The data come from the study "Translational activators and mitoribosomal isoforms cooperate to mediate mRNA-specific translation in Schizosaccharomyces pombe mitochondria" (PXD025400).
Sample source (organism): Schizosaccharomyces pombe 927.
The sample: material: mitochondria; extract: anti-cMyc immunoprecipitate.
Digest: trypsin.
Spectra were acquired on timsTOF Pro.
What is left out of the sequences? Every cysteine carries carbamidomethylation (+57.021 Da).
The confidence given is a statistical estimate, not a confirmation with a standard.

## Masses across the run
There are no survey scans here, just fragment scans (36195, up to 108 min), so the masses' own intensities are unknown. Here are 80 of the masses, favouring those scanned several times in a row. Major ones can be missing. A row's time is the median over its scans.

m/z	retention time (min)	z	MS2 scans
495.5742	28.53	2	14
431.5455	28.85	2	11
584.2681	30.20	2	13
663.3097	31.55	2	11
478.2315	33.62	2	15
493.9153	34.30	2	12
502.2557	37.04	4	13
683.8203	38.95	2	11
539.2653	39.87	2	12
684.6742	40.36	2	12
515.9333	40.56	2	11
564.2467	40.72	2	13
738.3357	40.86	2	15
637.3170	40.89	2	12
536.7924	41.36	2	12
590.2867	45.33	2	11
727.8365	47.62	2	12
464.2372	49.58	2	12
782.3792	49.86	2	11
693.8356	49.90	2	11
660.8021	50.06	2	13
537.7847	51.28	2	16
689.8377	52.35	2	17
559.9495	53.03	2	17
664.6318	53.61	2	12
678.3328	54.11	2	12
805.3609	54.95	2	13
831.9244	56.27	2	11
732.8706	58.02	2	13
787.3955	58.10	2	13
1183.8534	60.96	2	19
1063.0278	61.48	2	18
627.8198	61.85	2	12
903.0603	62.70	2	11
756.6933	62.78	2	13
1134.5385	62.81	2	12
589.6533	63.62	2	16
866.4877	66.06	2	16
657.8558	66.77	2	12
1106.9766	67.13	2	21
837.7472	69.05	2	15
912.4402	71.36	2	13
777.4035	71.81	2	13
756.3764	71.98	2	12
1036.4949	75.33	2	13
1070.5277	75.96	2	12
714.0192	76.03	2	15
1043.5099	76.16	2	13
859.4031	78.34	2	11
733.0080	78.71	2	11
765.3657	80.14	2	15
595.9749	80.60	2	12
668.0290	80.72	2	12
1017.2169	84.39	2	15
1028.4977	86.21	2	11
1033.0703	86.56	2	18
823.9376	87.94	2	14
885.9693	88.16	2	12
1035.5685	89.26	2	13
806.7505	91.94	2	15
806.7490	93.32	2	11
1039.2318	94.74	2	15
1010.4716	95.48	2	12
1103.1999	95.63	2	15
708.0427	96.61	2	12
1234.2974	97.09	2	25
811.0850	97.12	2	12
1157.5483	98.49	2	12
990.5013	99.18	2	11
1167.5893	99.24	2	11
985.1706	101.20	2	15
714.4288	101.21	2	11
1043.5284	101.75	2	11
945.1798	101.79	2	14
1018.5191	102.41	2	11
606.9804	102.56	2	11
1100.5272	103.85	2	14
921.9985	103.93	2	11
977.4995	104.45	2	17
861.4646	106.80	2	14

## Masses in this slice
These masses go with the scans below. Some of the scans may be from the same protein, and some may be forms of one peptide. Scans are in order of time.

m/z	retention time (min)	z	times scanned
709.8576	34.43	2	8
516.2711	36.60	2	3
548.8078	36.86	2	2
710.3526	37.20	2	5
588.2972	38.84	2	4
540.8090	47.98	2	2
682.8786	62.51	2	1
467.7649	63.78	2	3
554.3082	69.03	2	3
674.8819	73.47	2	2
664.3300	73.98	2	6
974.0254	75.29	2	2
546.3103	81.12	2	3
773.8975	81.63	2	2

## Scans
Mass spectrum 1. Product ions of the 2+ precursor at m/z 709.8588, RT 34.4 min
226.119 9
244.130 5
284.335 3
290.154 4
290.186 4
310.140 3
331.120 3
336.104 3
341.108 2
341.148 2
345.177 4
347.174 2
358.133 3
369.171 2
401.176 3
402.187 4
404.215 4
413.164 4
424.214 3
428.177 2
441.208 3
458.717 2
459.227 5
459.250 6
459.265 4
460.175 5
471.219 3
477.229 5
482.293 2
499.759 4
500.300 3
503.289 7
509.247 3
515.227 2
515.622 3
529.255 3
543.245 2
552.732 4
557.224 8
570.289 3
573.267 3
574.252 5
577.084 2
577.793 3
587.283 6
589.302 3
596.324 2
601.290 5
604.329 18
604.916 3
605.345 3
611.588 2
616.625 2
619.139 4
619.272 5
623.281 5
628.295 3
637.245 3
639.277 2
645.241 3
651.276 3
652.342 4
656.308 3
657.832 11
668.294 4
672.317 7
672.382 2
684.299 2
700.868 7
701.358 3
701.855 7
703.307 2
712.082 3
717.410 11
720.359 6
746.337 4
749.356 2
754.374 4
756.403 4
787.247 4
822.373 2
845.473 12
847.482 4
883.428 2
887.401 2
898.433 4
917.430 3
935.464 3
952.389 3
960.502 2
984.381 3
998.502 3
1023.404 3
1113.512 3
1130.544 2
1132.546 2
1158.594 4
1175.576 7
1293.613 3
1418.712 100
Marked peaks: 404.215 (y4), 503.289 (y5), 604.329 (y6), 717.410 (y7), 845.473 (y8), 960.502 (y9), 1175.576 (y11), 652.342 (y12^2), 244.130 (b2), 345.177 (b3), 459.227 (b4), 574.252 (b5), 458.717 (b8^2), 1130.544 (b10), 601.290 (b11^2), 529.255 (y10-NH3^2), 226.119 (b2-H2O), 441.208 (b4-H2O), 557.224 (b5-NH3), 684.299 (b6-H2O), 898.433 (b8-H2O), 1113.512 (b10-NH3), 628.295 (b12-NH3^2), 700.868 (parent-H2O^2), 701.358 (parent-NH3^2), 1418.712 (parent), 471.219 (internal-NDQI)
Leading candidate: DKTNDQITVDAAK
Probability correct: 0.99
Source protein: Probable isocitrate dehydrogenase [NADP], mitochondrial (idp1, O14254)

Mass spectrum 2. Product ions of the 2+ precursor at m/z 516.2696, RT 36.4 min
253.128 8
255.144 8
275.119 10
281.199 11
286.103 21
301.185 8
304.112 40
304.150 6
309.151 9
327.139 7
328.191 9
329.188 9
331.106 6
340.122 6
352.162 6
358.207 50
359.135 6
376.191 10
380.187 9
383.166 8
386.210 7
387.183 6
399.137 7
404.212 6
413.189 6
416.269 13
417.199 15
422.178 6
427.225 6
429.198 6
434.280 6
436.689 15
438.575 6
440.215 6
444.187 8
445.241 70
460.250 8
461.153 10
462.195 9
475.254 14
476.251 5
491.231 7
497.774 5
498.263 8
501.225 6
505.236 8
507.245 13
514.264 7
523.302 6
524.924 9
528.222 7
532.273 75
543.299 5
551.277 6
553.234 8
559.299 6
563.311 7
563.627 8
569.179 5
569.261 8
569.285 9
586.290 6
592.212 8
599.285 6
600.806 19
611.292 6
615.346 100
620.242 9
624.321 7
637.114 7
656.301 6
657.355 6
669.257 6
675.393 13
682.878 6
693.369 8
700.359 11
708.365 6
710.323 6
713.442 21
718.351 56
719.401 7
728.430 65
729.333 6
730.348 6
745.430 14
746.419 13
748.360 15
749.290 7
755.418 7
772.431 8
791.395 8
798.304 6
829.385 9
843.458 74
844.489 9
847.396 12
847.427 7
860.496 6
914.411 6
Marked peaks: 301.185 (y3), 358.207 (y4), 445.241 (y5), 615.346 (y7), 728.430 (y8), 843.458 (y9), 304.112 (b3), 417.199 (b4), 427.225 (y5-H2O), 286.103 (b3-H2O)
Leading candidate: STDLVASGPGK
Probability correct: 0.99
Source protein: Probable isocitrate dehydrogenase [NADP], mitochondrial (idp1, O14254)
Probable second peptide in the scan: DAEWGAEQK, charge 2, m/z 517.23; its peaks: 404.212 (y3), 475.254 (y4), 532.273 (y5), 718.351 (y6), 847.396 (y7)

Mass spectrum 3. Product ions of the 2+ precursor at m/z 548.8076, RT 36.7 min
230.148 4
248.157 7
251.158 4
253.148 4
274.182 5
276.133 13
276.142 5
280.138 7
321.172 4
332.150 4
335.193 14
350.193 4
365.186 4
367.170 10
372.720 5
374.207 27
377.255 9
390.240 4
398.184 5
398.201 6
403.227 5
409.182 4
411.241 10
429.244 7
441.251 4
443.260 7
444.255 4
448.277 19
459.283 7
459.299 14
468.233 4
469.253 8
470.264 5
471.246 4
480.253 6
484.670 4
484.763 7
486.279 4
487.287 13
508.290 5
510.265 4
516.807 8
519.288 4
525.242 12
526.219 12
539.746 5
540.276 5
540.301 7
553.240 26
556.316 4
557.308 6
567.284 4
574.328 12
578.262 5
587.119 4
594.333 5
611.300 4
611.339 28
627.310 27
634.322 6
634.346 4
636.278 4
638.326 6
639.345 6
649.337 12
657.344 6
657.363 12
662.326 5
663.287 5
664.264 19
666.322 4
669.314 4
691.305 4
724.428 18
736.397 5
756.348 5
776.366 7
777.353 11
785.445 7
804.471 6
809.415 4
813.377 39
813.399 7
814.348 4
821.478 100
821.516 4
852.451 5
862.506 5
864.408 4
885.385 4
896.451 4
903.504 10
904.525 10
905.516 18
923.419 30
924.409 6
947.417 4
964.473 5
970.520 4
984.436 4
Marked peaks: 248.157 (y2), 335.193 (y3), 448.277 (y4), 611.339 (y5), 724.428 (y6), 821.478 (y7), 411.241 (y7^2), 484.763 (y8^2), 276.133 (b2), 486.279 (b4), 649.337 (b5), 230.148 (y2-H2O), 469.253 (b4-NH3), 516.807 (parent-CH4SO^2), 540.301 (parent-NH3^2), 374.207 (internal-PLY), 390.240 (internal-LYL), 574.328 (internal-PLYLS)
Leading candidate: KM(ox)PLYLSTK
Probability correct: 0.99
Source protein: Probable isocitrate dehydrogenase [NADP], mitochondrial (idp1, O14254)

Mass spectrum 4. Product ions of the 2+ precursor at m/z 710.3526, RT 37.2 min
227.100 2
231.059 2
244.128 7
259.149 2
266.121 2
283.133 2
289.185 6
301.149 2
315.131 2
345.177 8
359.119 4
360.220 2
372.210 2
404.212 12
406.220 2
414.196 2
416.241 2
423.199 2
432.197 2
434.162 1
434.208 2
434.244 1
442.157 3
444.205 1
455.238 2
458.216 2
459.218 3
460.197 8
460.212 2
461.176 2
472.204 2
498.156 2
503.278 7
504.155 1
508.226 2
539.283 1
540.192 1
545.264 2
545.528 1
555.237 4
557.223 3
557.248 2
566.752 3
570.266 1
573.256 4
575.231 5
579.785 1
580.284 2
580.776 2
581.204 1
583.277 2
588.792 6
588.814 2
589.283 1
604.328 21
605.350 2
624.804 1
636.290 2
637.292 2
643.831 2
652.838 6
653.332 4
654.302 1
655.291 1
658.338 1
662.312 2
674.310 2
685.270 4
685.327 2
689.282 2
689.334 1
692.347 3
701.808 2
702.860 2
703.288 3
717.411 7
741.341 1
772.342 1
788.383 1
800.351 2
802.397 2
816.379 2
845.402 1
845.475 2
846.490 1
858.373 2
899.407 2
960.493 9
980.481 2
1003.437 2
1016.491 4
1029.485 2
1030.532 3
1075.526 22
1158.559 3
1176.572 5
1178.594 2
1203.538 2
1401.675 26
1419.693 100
Relative to scan 1, this peptide measures about 0.99 Da heavier. The peaks in common include scan 1's b2, b3, y4, y5, y6, y7, y8 and y9. Moved by the same mass, divided by the ion's charge: scan 1's b5 to 575.231, b8^2 to 459.218, y11 to 1176.572, y12^2 to 652.838.
Marked peaks: 289.185 (y3), 404.212 (y4), 503.278 (y5), 604.328 (y6), 717.411 (y7), 845.475 (y8), 960.493 (y9), 1075.526 (y10), 1176.572 (y11), 588.792 (y11^2), 652.838 (y12^2), 244.128 (b2), 345.177 (b3), 460.197 (b4), 575.231 (b5), 703.288 (b6), 816.379 (b7), 459.218 (b8^2), 1016.491 (b9), 637.292 (b12^2), 1158.559 (y11-H2O), 579.785 (y11-H2O^2), 580.284 (y11-NH3^2), 643.831 (y12-H2O^2), 227.100 (b2-NH3), 557.223 (b5-H2O), 685.270 (b6-H2O), 899.407 (b8-H2O), 557.248 (b10-H2O^2), 1419.693 (parent), 359.119 (internal-N(deam)DQ), 472.204 (internal-N(deam)DQI)
Leading candidate: DKTN(deam)DQITVDAAK
Probability correct: 0.99
Source protein: Probable isocitrate dehydrogenase [NADP], mitochondrial (idp1, O14254)

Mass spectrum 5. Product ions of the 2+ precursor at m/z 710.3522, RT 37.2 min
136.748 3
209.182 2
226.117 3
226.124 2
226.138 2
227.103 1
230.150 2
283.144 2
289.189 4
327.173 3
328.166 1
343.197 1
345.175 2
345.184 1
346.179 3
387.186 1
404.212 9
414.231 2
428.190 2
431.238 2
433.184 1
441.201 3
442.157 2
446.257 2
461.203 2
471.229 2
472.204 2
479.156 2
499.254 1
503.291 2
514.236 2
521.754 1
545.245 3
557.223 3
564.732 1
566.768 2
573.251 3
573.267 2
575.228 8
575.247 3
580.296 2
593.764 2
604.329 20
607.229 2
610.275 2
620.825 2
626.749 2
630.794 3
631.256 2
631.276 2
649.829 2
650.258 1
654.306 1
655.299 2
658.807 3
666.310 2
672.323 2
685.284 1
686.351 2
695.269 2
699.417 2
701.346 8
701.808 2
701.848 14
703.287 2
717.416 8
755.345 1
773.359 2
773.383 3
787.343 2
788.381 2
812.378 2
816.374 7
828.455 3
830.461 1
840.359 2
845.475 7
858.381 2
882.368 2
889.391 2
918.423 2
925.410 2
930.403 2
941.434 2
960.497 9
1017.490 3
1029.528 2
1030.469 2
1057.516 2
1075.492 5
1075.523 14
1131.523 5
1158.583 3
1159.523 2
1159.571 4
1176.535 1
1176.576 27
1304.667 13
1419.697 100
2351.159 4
The same precursor as scan 4 and at about the same time. The peaks in common include scan 4's y4, y5, y6, y7, y8, y9, y10 and y11.
Marked peaks: 289.189 (y3), 404.212 (y4), 503.291 (y5), 604.329 (y6), 717.416 (y7), 845.475 (y8), 960.497 (y9), 1075.523 (y10), 1176.576 (y11), 1304.667 (y12), 345.175 (b3), 575.228 (b5), 703.287 (b6), 816.374 (b7), 1131.523 (b10), 387.186 (y4-NH3), 828.455 (y8-NH3), 414.231 (y8-H2O^2), 1057.516 (y10-H2O), 1158.583 (y11-H2O), 226.117 (b2-H2O), 227.103 (b2-NH3), 327.173 (b3-H2O), 557.223 (b5-H2O), 685.284 (b6-H2O), 788.381 (a7), 701.346 (parent-H2O^2), 701.848 (parent-NH3^2), 1419.697 (parent), 230.150 (internal-KT), 343.197 (internal-QIT), 472.204 (internal-N(deam)DQI)
Leading candidate: DKTN(deam)DQITVDAAK
Probability correct: 0.99
Source protein: Probable isocitrate dehydrogenase [NADP], mitochondrial (idp1, O14254)

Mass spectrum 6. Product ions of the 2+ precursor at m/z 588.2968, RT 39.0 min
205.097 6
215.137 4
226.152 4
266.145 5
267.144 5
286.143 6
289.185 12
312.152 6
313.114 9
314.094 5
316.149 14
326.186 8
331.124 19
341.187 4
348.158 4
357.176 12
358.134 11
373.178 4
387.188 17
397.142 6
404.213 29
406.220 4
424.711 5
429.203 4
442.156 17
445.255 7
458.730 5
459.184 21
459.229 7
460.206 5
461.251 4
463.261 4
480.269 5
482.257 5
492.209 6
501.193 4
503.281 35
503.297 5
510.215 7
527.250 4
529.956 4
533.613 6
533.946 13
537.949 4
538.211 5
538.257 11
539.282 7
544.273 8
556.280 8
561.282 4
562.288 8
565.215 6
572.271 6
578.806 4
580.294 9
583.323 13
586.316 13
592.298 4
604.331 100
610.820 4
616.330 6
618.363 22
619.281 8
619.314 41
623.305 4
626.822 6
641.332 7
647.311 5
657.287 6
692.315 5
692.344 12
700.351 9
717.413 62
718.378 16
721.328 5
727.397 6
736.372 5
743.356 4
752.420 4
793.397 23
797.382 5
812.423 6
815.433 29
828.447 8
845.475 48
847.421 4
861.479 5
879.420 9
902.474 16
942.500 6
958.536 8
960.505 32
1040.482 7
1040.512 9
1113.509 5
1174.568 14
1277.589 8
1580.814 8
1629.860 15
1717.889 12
Against scan 1, this peptide measures about 243.12 Da lighter. Recurring here: that scan's y4, y5, y6, y7, y8 and y9. Moved by the same mass: that scan's b5 to 331.124 (b3 here).
Marked peaks: 289.185 (y3), 404.213 (y4), 503.281 (y5), 604.331 (y6), 717.413 (y7), 845.475 (y8), 960.505 (y9), 331.124 (b3), 459.184 (b4), 572.271 (b5), 387.188 (y4-NH3), 586.316 (y6-H2O), 828.447 (y8-NH3), 942.500 (y9-H2O), 313.114 (b3-H2O), 314.094 (b3-NH3), 442.156 (b4-NH3), 544.273 (a5), 215.137 (internal-IT), 316.149 (internal-TVD), 357.176 (internal-DQI), 358.134 (internal-NDQ)
Leading candidate: TNDQITVDAAK
Probability correct: 0.99
Source protein: Probable isocitrate dehydrogenase [NADP], mitochondrial (idp1, O14254)

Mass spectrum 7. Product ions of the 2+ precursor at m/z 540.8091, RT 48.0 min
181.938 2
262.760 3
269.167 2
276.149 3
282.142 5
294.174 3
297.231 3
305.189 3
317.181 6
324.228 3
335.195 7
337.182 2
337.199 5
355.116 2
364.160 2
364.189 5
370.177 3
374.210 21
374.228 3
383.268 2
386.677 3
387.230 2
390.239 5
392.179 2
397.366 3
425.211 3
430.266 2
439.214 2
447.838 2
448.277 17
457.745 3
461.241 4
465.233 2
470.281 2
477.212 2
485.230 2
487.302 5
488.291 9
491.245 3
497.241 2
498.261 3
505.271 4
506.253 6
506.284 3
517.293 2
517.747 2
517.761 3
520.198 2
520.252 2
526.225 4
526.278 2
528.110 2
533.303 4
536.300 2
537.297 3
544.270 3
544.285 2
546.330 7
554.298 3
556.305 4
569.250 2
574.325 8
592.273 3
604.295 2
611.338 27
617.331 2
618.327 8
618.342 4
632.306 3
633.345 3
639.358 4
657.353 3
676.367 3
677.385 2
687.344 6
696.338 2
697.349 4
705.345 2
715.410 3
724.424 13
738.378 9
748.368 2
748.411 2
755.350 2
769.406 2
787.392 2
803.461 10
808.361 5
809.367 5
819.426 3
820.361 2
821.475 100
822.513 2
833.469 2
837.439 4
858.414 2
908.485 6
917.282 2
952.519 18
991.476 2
Compared with scan 3, this peptide measures about 16.00 Da lighter. Shared peaks include scan 3's y3, y4, y5, y6 and y7. Moved by the same mass: that scan's b4 to 470.281, b5 to 633.345.
Marked peaks: 335.195 (y3), 448.277 (y4), 611.338 (y5), 724.424 (y6), 821.475 (y7), 952.519 (y8), 470.281 (b4), 633.345 (b5), 833.469 (b7), 317.181 (y3-H2O), 430.266 (y4-H2O), 803.461 (y7-H2O), 364.189 (internal-YLS), 374.210 (internal-PLY), 390.239 (internal-LYL), 465.233 (internal-YLST), 574.325 (internal-PLYLS)
Leading candidate: KMPLYLSTK
Probability correct: 0.99
Source protein: Probable isocitrate dehydrogenase [NADP], mitochondrial (idp1, O14254)

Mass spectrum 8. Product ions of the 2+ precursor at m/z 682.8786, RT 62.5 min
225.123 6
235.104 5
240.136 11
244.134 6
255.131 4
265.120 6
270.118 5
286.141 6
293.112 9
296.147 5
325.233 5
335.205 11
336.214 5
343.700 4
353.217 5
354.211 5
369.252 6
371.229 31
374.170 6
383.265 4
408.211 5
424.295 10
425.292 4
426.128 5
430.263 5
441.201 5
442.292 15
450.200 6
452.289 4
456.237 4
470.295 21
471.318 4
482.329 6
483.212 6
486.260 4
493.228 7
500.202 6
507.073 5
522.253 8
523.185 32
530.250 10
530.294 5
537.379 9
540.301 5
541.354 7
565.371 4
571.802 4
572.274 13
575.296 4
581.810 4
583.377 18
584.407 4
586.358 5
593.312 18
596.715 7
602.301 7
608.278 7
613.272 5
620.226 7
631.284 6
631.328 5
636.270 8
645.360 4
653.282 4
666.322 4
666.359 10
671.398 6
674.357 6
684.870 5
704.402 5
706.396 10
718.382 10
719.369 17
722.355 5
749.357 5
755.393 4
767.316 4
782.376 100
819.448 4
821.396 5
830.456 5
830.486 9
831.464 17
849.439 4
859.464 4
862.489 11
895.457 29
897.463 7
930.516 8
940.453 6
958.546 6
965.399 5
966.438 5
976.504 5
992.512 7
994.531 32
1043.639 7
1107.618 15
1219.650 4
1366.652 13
Marked peaks: 522.253 (y4), 782.376 (y6), 895.457 (y7), 994.531 (y8), 1107.618 (y9), 371.229 (b3), 470.295 (b4), 583.377 (b5), 831.464 (y7-CH4SO), 976.504 (y8-H2O), 240.136 (b2-H2O), 353.217 (b3-H2O), 452.289 (b4-H2O), 565.371 (b5-H2O), 674.357 (parent-NH3^2), 523.185 (internal-PYM(ox)D), 636.270 (internal-PYM(ox)DI)
Leading candidate: EKLVLPYM(ox)DIK
Probability correct: 0.99
Source protein: Probable isocitrate dehydrogenase [NADP], mitochondrial (idp1, O14254)

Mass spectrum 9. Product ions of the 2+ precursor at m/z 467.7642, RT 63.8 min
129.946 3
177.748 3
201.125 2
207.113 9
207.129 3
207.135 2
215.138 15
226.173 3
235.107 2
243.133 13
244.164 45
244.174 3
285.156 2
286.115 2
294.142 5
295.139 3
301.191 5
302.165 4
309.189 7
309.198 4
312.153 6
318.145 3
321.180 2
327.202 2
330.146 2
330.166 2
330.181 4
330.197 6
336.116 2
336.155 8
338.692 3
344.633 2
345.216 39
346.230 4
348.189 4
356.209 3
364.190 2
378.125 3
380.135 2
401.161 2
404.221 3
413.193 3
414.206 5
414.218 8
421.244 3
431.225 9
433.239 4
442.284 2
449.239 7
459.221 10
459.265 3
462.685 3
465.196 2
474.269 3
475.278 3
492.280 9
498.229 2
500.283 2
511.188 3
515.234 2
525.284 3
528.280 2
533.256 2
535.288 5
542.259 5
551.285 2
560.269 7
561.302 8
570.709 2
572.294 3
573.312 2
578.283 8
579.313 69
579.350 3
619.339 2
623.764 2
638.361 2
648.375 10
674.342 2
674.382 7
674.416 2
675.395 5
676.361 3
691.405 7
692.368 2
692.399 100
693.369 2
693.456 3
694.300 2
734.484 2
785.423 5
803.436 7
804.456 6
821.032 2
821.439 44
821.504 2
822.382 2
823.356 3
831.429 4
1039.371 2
Marked peaks: 244.164 (y2), 345.216 (y3), 492.280 (y4), 579.313 (y5), 692.399 (y6), 821.439 (y7), 243.133 (b2), 327.202 (y3-H2O), 474.269 (y4-H2O), 561.302 (y5-H2O), 674.382 (y6-H2O), 803.436 (y7-H2O), 215.138 (a2), 207.113 (internal-SF-CO), 235.107 (internal-SF), 312.153 (internal-ELS-H2O), 318.145 (internal-SFT-H2O), 330.166 (internal-ELS), 330.181 (internal-LSF-H2O), 336.155 (internal-SFT), 348.189 (internal-LSF), 449.239 (internal-LSFT)
Leading candidate: LELSFTPK
Probability correct: 0.99
Source protein: Probable isocitrate dehydrogenase [NADP], mitochondrial (idp1, O14254)

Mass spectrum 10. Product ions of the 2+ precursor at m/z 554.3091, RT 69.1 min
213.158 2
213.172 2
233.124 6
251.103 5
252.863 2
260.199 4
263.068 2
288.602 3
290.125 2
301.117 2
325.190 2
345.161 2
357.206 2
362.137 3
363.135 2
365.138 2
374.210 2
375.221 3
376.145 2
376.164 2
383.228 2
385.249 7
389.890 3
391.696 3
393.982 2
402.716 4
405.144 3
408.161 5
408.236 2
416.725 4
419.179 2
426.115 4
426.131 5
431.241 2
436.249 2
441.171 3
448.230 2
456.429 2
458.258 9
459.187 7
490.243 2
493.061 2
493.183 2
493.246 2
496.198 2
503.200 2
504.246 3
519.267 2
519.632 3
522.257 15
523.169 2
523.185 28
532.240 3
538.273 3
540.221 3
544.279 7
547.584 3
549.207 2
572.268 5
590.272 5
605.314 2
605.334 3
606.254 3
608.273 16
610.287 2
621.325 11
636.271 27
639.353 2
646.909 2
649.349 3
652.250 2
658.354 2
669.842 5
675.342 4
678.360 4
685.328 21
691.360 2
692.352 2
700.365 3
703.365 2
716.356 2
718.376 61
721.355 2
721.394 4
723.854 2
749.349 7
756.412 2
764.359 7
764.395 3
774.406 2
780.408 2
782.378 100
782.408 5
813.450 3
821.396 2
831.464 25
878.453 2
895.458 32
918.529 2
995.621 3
Compared with scan 8, this peptide measures about 257.14 Da lighter. Recurring here: scan 8's y4, y6 and y7. Shifted by that mass: that scan's b4 to 213.158 (b2 here).
Marked peaks: 260.199 (y2), 375.221 (y3), 522.257 (y4), 685.328 (y5), 782.378 (y6), 391.696 (y6^2), 895.458 (y7), 448.230 (y7^2), 213.158 (b2), 458.258 (y4-CH4SO), 504.246 (y4-H2O), 621.325 (y5-CH4SO), 718.376 (y6-CH4SO), 764.359 (y6-H2O), 831.464 (y7-CH4SO), 408.161 (internal-PYM(ox)), 426.131 (internal-YM(ox)D), 523.185 (internal-PYM(ox)D), 636.271 (internal-PYM(ox)DI)
Leading candidate: LVLPYM(ox)DIK
Probability correct: 0.99
Source protein: Probable isocitrate dehydrogenase [NADP], mitochondrial (idp1, O14254)

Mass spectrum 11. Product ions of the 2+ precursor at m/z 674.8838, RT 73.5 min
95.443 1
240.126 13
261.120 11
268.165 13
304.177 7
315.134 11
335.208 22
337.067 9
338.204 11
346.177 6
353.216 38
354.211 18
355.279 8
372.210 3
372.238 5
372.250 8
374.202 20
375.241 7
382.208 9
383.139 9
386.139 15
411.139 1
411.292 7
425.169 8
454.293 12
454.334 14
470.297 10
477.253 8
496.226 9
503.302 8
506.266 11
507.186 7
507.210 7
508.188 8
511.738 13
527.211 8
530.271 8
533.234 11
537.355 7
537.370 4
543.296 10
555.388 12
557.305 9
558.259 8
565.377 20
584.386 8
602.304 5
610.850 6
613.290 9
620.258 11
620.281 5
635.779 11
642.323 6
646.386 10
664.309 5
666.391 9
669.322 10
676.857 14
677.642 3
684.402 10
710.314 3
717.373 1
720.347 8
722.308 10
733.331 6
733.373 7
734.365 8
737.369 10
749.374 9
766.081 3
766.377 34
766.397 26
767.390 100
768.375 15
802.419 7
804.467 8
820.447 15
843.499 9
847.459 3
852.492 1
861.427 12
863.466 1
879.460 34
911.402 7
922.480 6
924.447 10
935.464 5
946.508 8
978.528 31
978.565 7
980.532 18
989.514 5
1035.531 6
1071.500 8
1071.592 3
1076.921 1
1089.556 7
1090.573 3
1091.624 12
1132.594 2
Against scan 8, this peptide measures about 15.99 Da lighter. The peaks in common include that scan's b4. Moved by the same mass: scan 8's y4 to 506.266, y6 to 766.377, y7 to 879.460, y8 to 978.528, y9 to 1091.624.
Marked peaks: 506.266 (y4), 669.322 (y5), 766.377 (y6), 879.460 (y7), 978.528 (y8), 1091.624 (y9), 470.297 (b4), 843.499 (b7), 1089.556 (b9), 353.216 (b3-H2O), 565.377 (b5-H2O), 454.334 (internal-KLVL), 507.186 (internal-PYMD)
Leading candidate: EKLVLPYMDIK
Probability correct: 0.99
Source protein: Probable isocitrate dehydrogenase [NADP], mitochondrial (idp1, O14254)

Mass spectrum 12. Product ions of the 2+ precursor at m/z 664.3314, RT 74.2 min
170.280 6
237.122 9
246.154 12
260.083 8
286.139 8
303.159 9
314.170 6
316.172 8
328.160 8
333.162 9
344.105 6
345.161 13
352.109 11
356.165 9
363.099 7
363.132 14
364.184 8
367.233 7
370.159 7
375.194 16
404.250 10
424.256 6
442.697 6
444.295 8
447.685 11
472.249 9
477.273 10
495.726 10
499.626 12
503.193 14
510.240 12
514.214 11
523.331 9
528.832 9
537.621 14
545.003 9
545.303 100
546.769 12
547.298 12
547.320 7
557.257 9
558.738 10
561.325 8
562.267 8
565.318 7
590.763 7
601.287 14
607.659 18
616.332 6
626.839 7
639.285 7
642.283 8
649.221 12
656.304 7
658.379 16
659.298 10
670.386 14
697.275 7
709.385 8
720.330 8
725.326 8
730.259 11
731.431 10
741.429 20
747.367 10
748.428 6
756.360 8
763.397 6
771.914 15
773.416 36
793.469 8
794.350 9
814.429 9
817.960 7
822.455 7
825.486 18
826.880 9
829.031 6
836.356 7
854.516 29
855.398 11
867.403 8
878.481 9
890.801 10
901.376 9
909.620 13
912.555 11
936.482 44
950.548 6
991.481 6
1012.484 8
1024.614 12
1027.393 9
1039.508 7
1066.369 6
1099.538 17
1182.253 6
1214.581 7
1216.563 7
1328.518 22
Marked peaks: 246.154 (y2), 375.194 (y3), 545.303 (y5), 658.379 (y6), 773.416 (y7), 936.482 (y8), 1099.538 (y9), 1214.581 (y10), 364.184 (a3), 286.139 (internal-DLG), 314.170 (internal-IEA)
Leading candidate: LDYYDLGIEAR
Probability correct: 0.99
Source protein: Probable isocitrate dehydrogenase [NADP], mitochondrial (idp1, O14254)

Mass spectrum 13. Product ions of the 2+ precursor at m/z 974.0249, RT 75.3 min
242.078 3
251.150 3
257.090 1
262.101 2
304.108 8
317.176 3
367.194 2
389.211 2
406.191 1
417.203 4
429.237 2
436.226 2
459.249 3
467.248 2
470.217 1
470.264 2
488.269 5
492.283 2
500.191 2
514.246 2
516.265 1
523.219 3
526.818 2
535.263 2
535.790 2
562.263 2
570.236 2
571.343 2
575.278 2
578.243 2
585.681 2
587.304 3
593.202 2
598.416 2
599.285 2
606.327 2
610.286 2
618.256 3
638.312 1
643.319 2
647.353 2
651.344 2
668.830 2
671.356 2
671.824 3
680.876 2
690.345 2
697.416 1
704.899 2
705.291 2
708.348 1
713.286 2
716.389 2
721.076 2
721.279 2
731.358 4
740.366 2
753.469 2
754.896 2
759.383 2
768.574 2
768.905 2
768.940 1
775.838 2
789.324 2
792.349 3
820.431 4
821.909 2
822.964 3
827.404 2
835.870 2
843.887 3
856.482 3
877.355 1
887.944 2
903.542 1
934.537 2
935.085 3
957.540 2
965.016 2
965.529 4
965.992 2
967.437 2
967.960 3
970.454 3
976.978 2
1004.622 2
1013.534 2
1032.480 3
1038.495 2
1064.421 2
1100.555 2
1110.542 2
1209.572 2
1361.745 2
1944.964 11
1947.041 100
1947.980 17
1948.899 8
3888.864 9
Marked peaks: 492.283 (y4), 934.537 (y8), 680.876 (y13^2), 716.389 (y14^2), 304.108 (b3), 417.203 (b4), 516.265 (b5), 587.304 (b6), 731.358 (b8), 1013.534 (b11), 488.269 (a5), 965.016 (parent-H2O^2), 965.529 (parent-NH3^2), 1947.041 (parent)
Leading candidate: STDLVASGPGKLELSFTPK
Probability correct: 0.90
Source protein: Probable isocitrate dehydrogenase [NADP], mitochondrial (idp1, O14254)

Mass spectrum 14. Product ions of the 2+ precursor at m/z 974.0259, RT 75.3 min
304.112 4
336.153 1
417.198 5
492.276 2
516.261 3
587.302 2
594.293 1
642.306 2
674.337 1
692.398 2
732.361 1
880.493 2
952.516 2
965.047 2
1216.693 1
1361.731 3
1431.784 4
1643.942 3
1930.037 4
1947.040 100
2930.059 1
The same precursor as scan 13 and at about the same time. Shared peaks include that scan's b3, b4, b5, b6 and y4.
Marked peaks: 492.276 (y4), 692.398 (y6), 1216.693 (y11), 1431.784 (y14), 1643.942 (y16), 304.112 (b3), 417.198 (b4), 516.261 (b5), 587.302 (b6), 674.337 (b7), 1947.040 (parent)
Leading candidate: STDLVASGPGKLELSFTPK
Probability correct: 0.90
Source protein: Probable isocitrate dehydrogenase [NADP], mitochondrial (idp1, O14254)

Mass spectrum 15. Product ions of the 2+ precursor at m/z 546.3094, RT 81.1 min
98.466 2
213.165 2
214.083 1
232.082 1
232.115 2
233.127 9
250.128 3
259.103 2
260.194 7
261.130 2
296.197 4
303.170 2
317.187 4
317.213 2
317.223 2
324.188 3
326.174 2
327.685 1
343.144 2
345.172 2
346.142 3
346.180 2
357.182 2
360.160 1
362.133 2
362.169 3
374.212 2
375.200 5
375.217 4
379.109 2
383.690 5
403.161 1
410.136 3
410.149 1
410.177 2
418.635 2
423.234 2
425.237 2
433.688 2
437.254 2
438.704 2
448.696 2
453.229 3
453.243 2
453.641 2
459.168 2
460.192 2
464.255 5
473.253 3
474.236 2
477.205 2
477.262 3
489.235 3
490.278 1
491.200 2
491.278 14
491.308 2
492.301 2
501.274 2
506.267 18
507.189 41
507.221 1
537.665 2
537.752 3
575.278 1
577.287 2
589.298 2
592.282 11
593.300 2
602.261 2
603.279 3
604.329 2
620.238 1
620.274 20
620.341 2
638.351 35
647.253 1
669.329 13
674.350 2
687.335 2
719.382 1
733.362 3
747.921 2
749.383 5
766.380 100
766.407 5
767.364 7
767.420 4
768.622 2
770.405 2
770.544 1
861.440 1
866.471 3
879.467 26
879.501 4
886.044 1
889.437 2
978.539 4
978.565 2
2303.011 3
Against scan 10, the neutral mass is about 16.00 Da lighter. The peaks in common include that scan's y2 and y3. Shifted by that mass, divided by the ion's charge: that scan's y4 to 506.267, y5 to 669.329, y6 to 766.380, y6^2 to 383.690, y7 to 879.467.
Marked peaks: 260.194 (y2), 375.217 (y3), 506.267 (y4), 669.329 (y5), 766.380 (y6), 383.690 (y6^2), 879.467 (y7), 978.539 (y8), 489.235 (y4-NH3), 861.440 (y7-H2O), 360.160 (internal-MDI), 410.136 (internal-YMD), 507.189 (internal-PYMD), 620.274 (internal-PYMDI)
Leading candidate: LVLPYMDIK
Probability correct: 0.99
Source protein: Probable isocitrate dehydrogenase [NADP], mitochondrial (idp1, O14254)

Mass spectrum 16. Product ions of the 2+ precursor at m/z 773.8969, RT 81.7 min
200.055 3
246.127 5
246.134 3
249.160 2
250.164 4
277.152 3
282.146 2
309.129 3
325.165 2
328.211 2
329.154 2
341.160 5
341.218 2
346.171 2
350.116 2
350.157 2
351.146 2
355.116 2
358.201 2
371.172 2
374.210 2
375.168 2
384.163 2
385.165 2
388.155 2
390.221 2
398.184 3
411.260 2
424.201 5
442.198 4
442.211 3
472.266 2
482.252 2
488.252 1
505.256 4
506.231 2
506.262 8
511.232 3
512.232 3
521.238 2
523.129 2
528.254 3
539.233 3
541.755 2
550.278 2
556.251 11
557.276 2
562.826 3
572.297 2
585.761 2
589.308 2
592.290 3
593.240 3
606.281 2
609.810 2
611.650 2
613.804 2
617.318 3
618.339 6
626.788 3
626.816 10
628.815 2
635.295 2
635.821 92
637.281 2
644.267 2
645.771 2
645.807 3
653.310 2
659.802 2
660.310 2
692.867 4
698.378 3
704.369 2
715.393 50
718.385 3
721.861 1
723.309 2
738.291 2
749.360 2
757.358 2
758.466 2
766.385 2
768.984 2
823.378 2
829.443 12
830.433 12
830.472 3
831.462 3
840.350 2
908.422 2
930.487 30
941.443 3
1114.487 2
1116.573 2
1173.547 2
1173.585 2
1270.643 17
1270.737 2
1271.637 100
Marked peaks: 505.256 (y4), 618.339 (y5), 715.393 (y6), 358.201 (y6^2), 829.443 (y7), 930.487 (y8), 1116.573 (y9), 1173.585 (y10), 1270.643 (y11), 635.821 (y11^2), 277.152 (b2), 374.210 (b3), 617.318 (b5), 698.378 (y6-NH3), 550.278 (y9-NH3^2), 626.816 (y11-H2O^2), 249.160 (a2), 341.160 (internal-PGW), 442.211 (internal-PGWT), 556.251 (internal-PGWTN), 653.310 (internal-PGWTNP)
Leading candidate: YIPGWTNPICIGR
Probability correct: 0.99
Source protein: Probable isocitrate dehydrogenase [NADP], mitochondrial (idp1, O14254)

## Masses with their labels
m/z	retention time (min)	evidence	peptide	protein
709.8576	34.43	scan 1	DKTNDQITVDAAK	idp1
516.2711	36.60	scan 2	STDLVASGPGK	idp1
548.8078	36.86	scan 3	KM(ox)PLYLSTK	idp1
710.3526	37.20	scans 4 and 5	DKTN(deam)DQITVDAAK	idp1
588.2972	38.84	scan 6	TNDQITVDAAK	idp1
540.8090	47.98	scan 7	KMPLYLSTK	idp1
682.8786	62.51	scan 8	EKLVLPYM(ox)DIK	idp1
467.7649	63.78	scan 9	LELSFTPK	idp1
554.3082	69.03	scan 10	LVLPYM(ox)DIK	idp1
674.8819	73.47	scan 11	EKLVLPYMDIK	idp1
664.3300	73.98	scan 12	LDYYDLGIEAR	idp1
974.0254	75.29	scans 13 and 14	STDLVASGPGKLELSFTPK	idp1
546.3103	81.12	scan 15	LVLPYMDIK	idp1
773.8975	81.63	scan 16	YIPGWTNPICIGR	idp1

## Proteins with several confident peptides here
- Scans 1, 2, 3, 4, 5, 6, 7, 8, 9, 10, 11, 12, 13, 14, 15 and 16: 10 peptides of Probable isocitrate dehydrogenase [NADP], mitochondrial (idp1, O14254). These scans cover residues 59-93, 151-163, 172-190 and 235-243 of its 439 residues.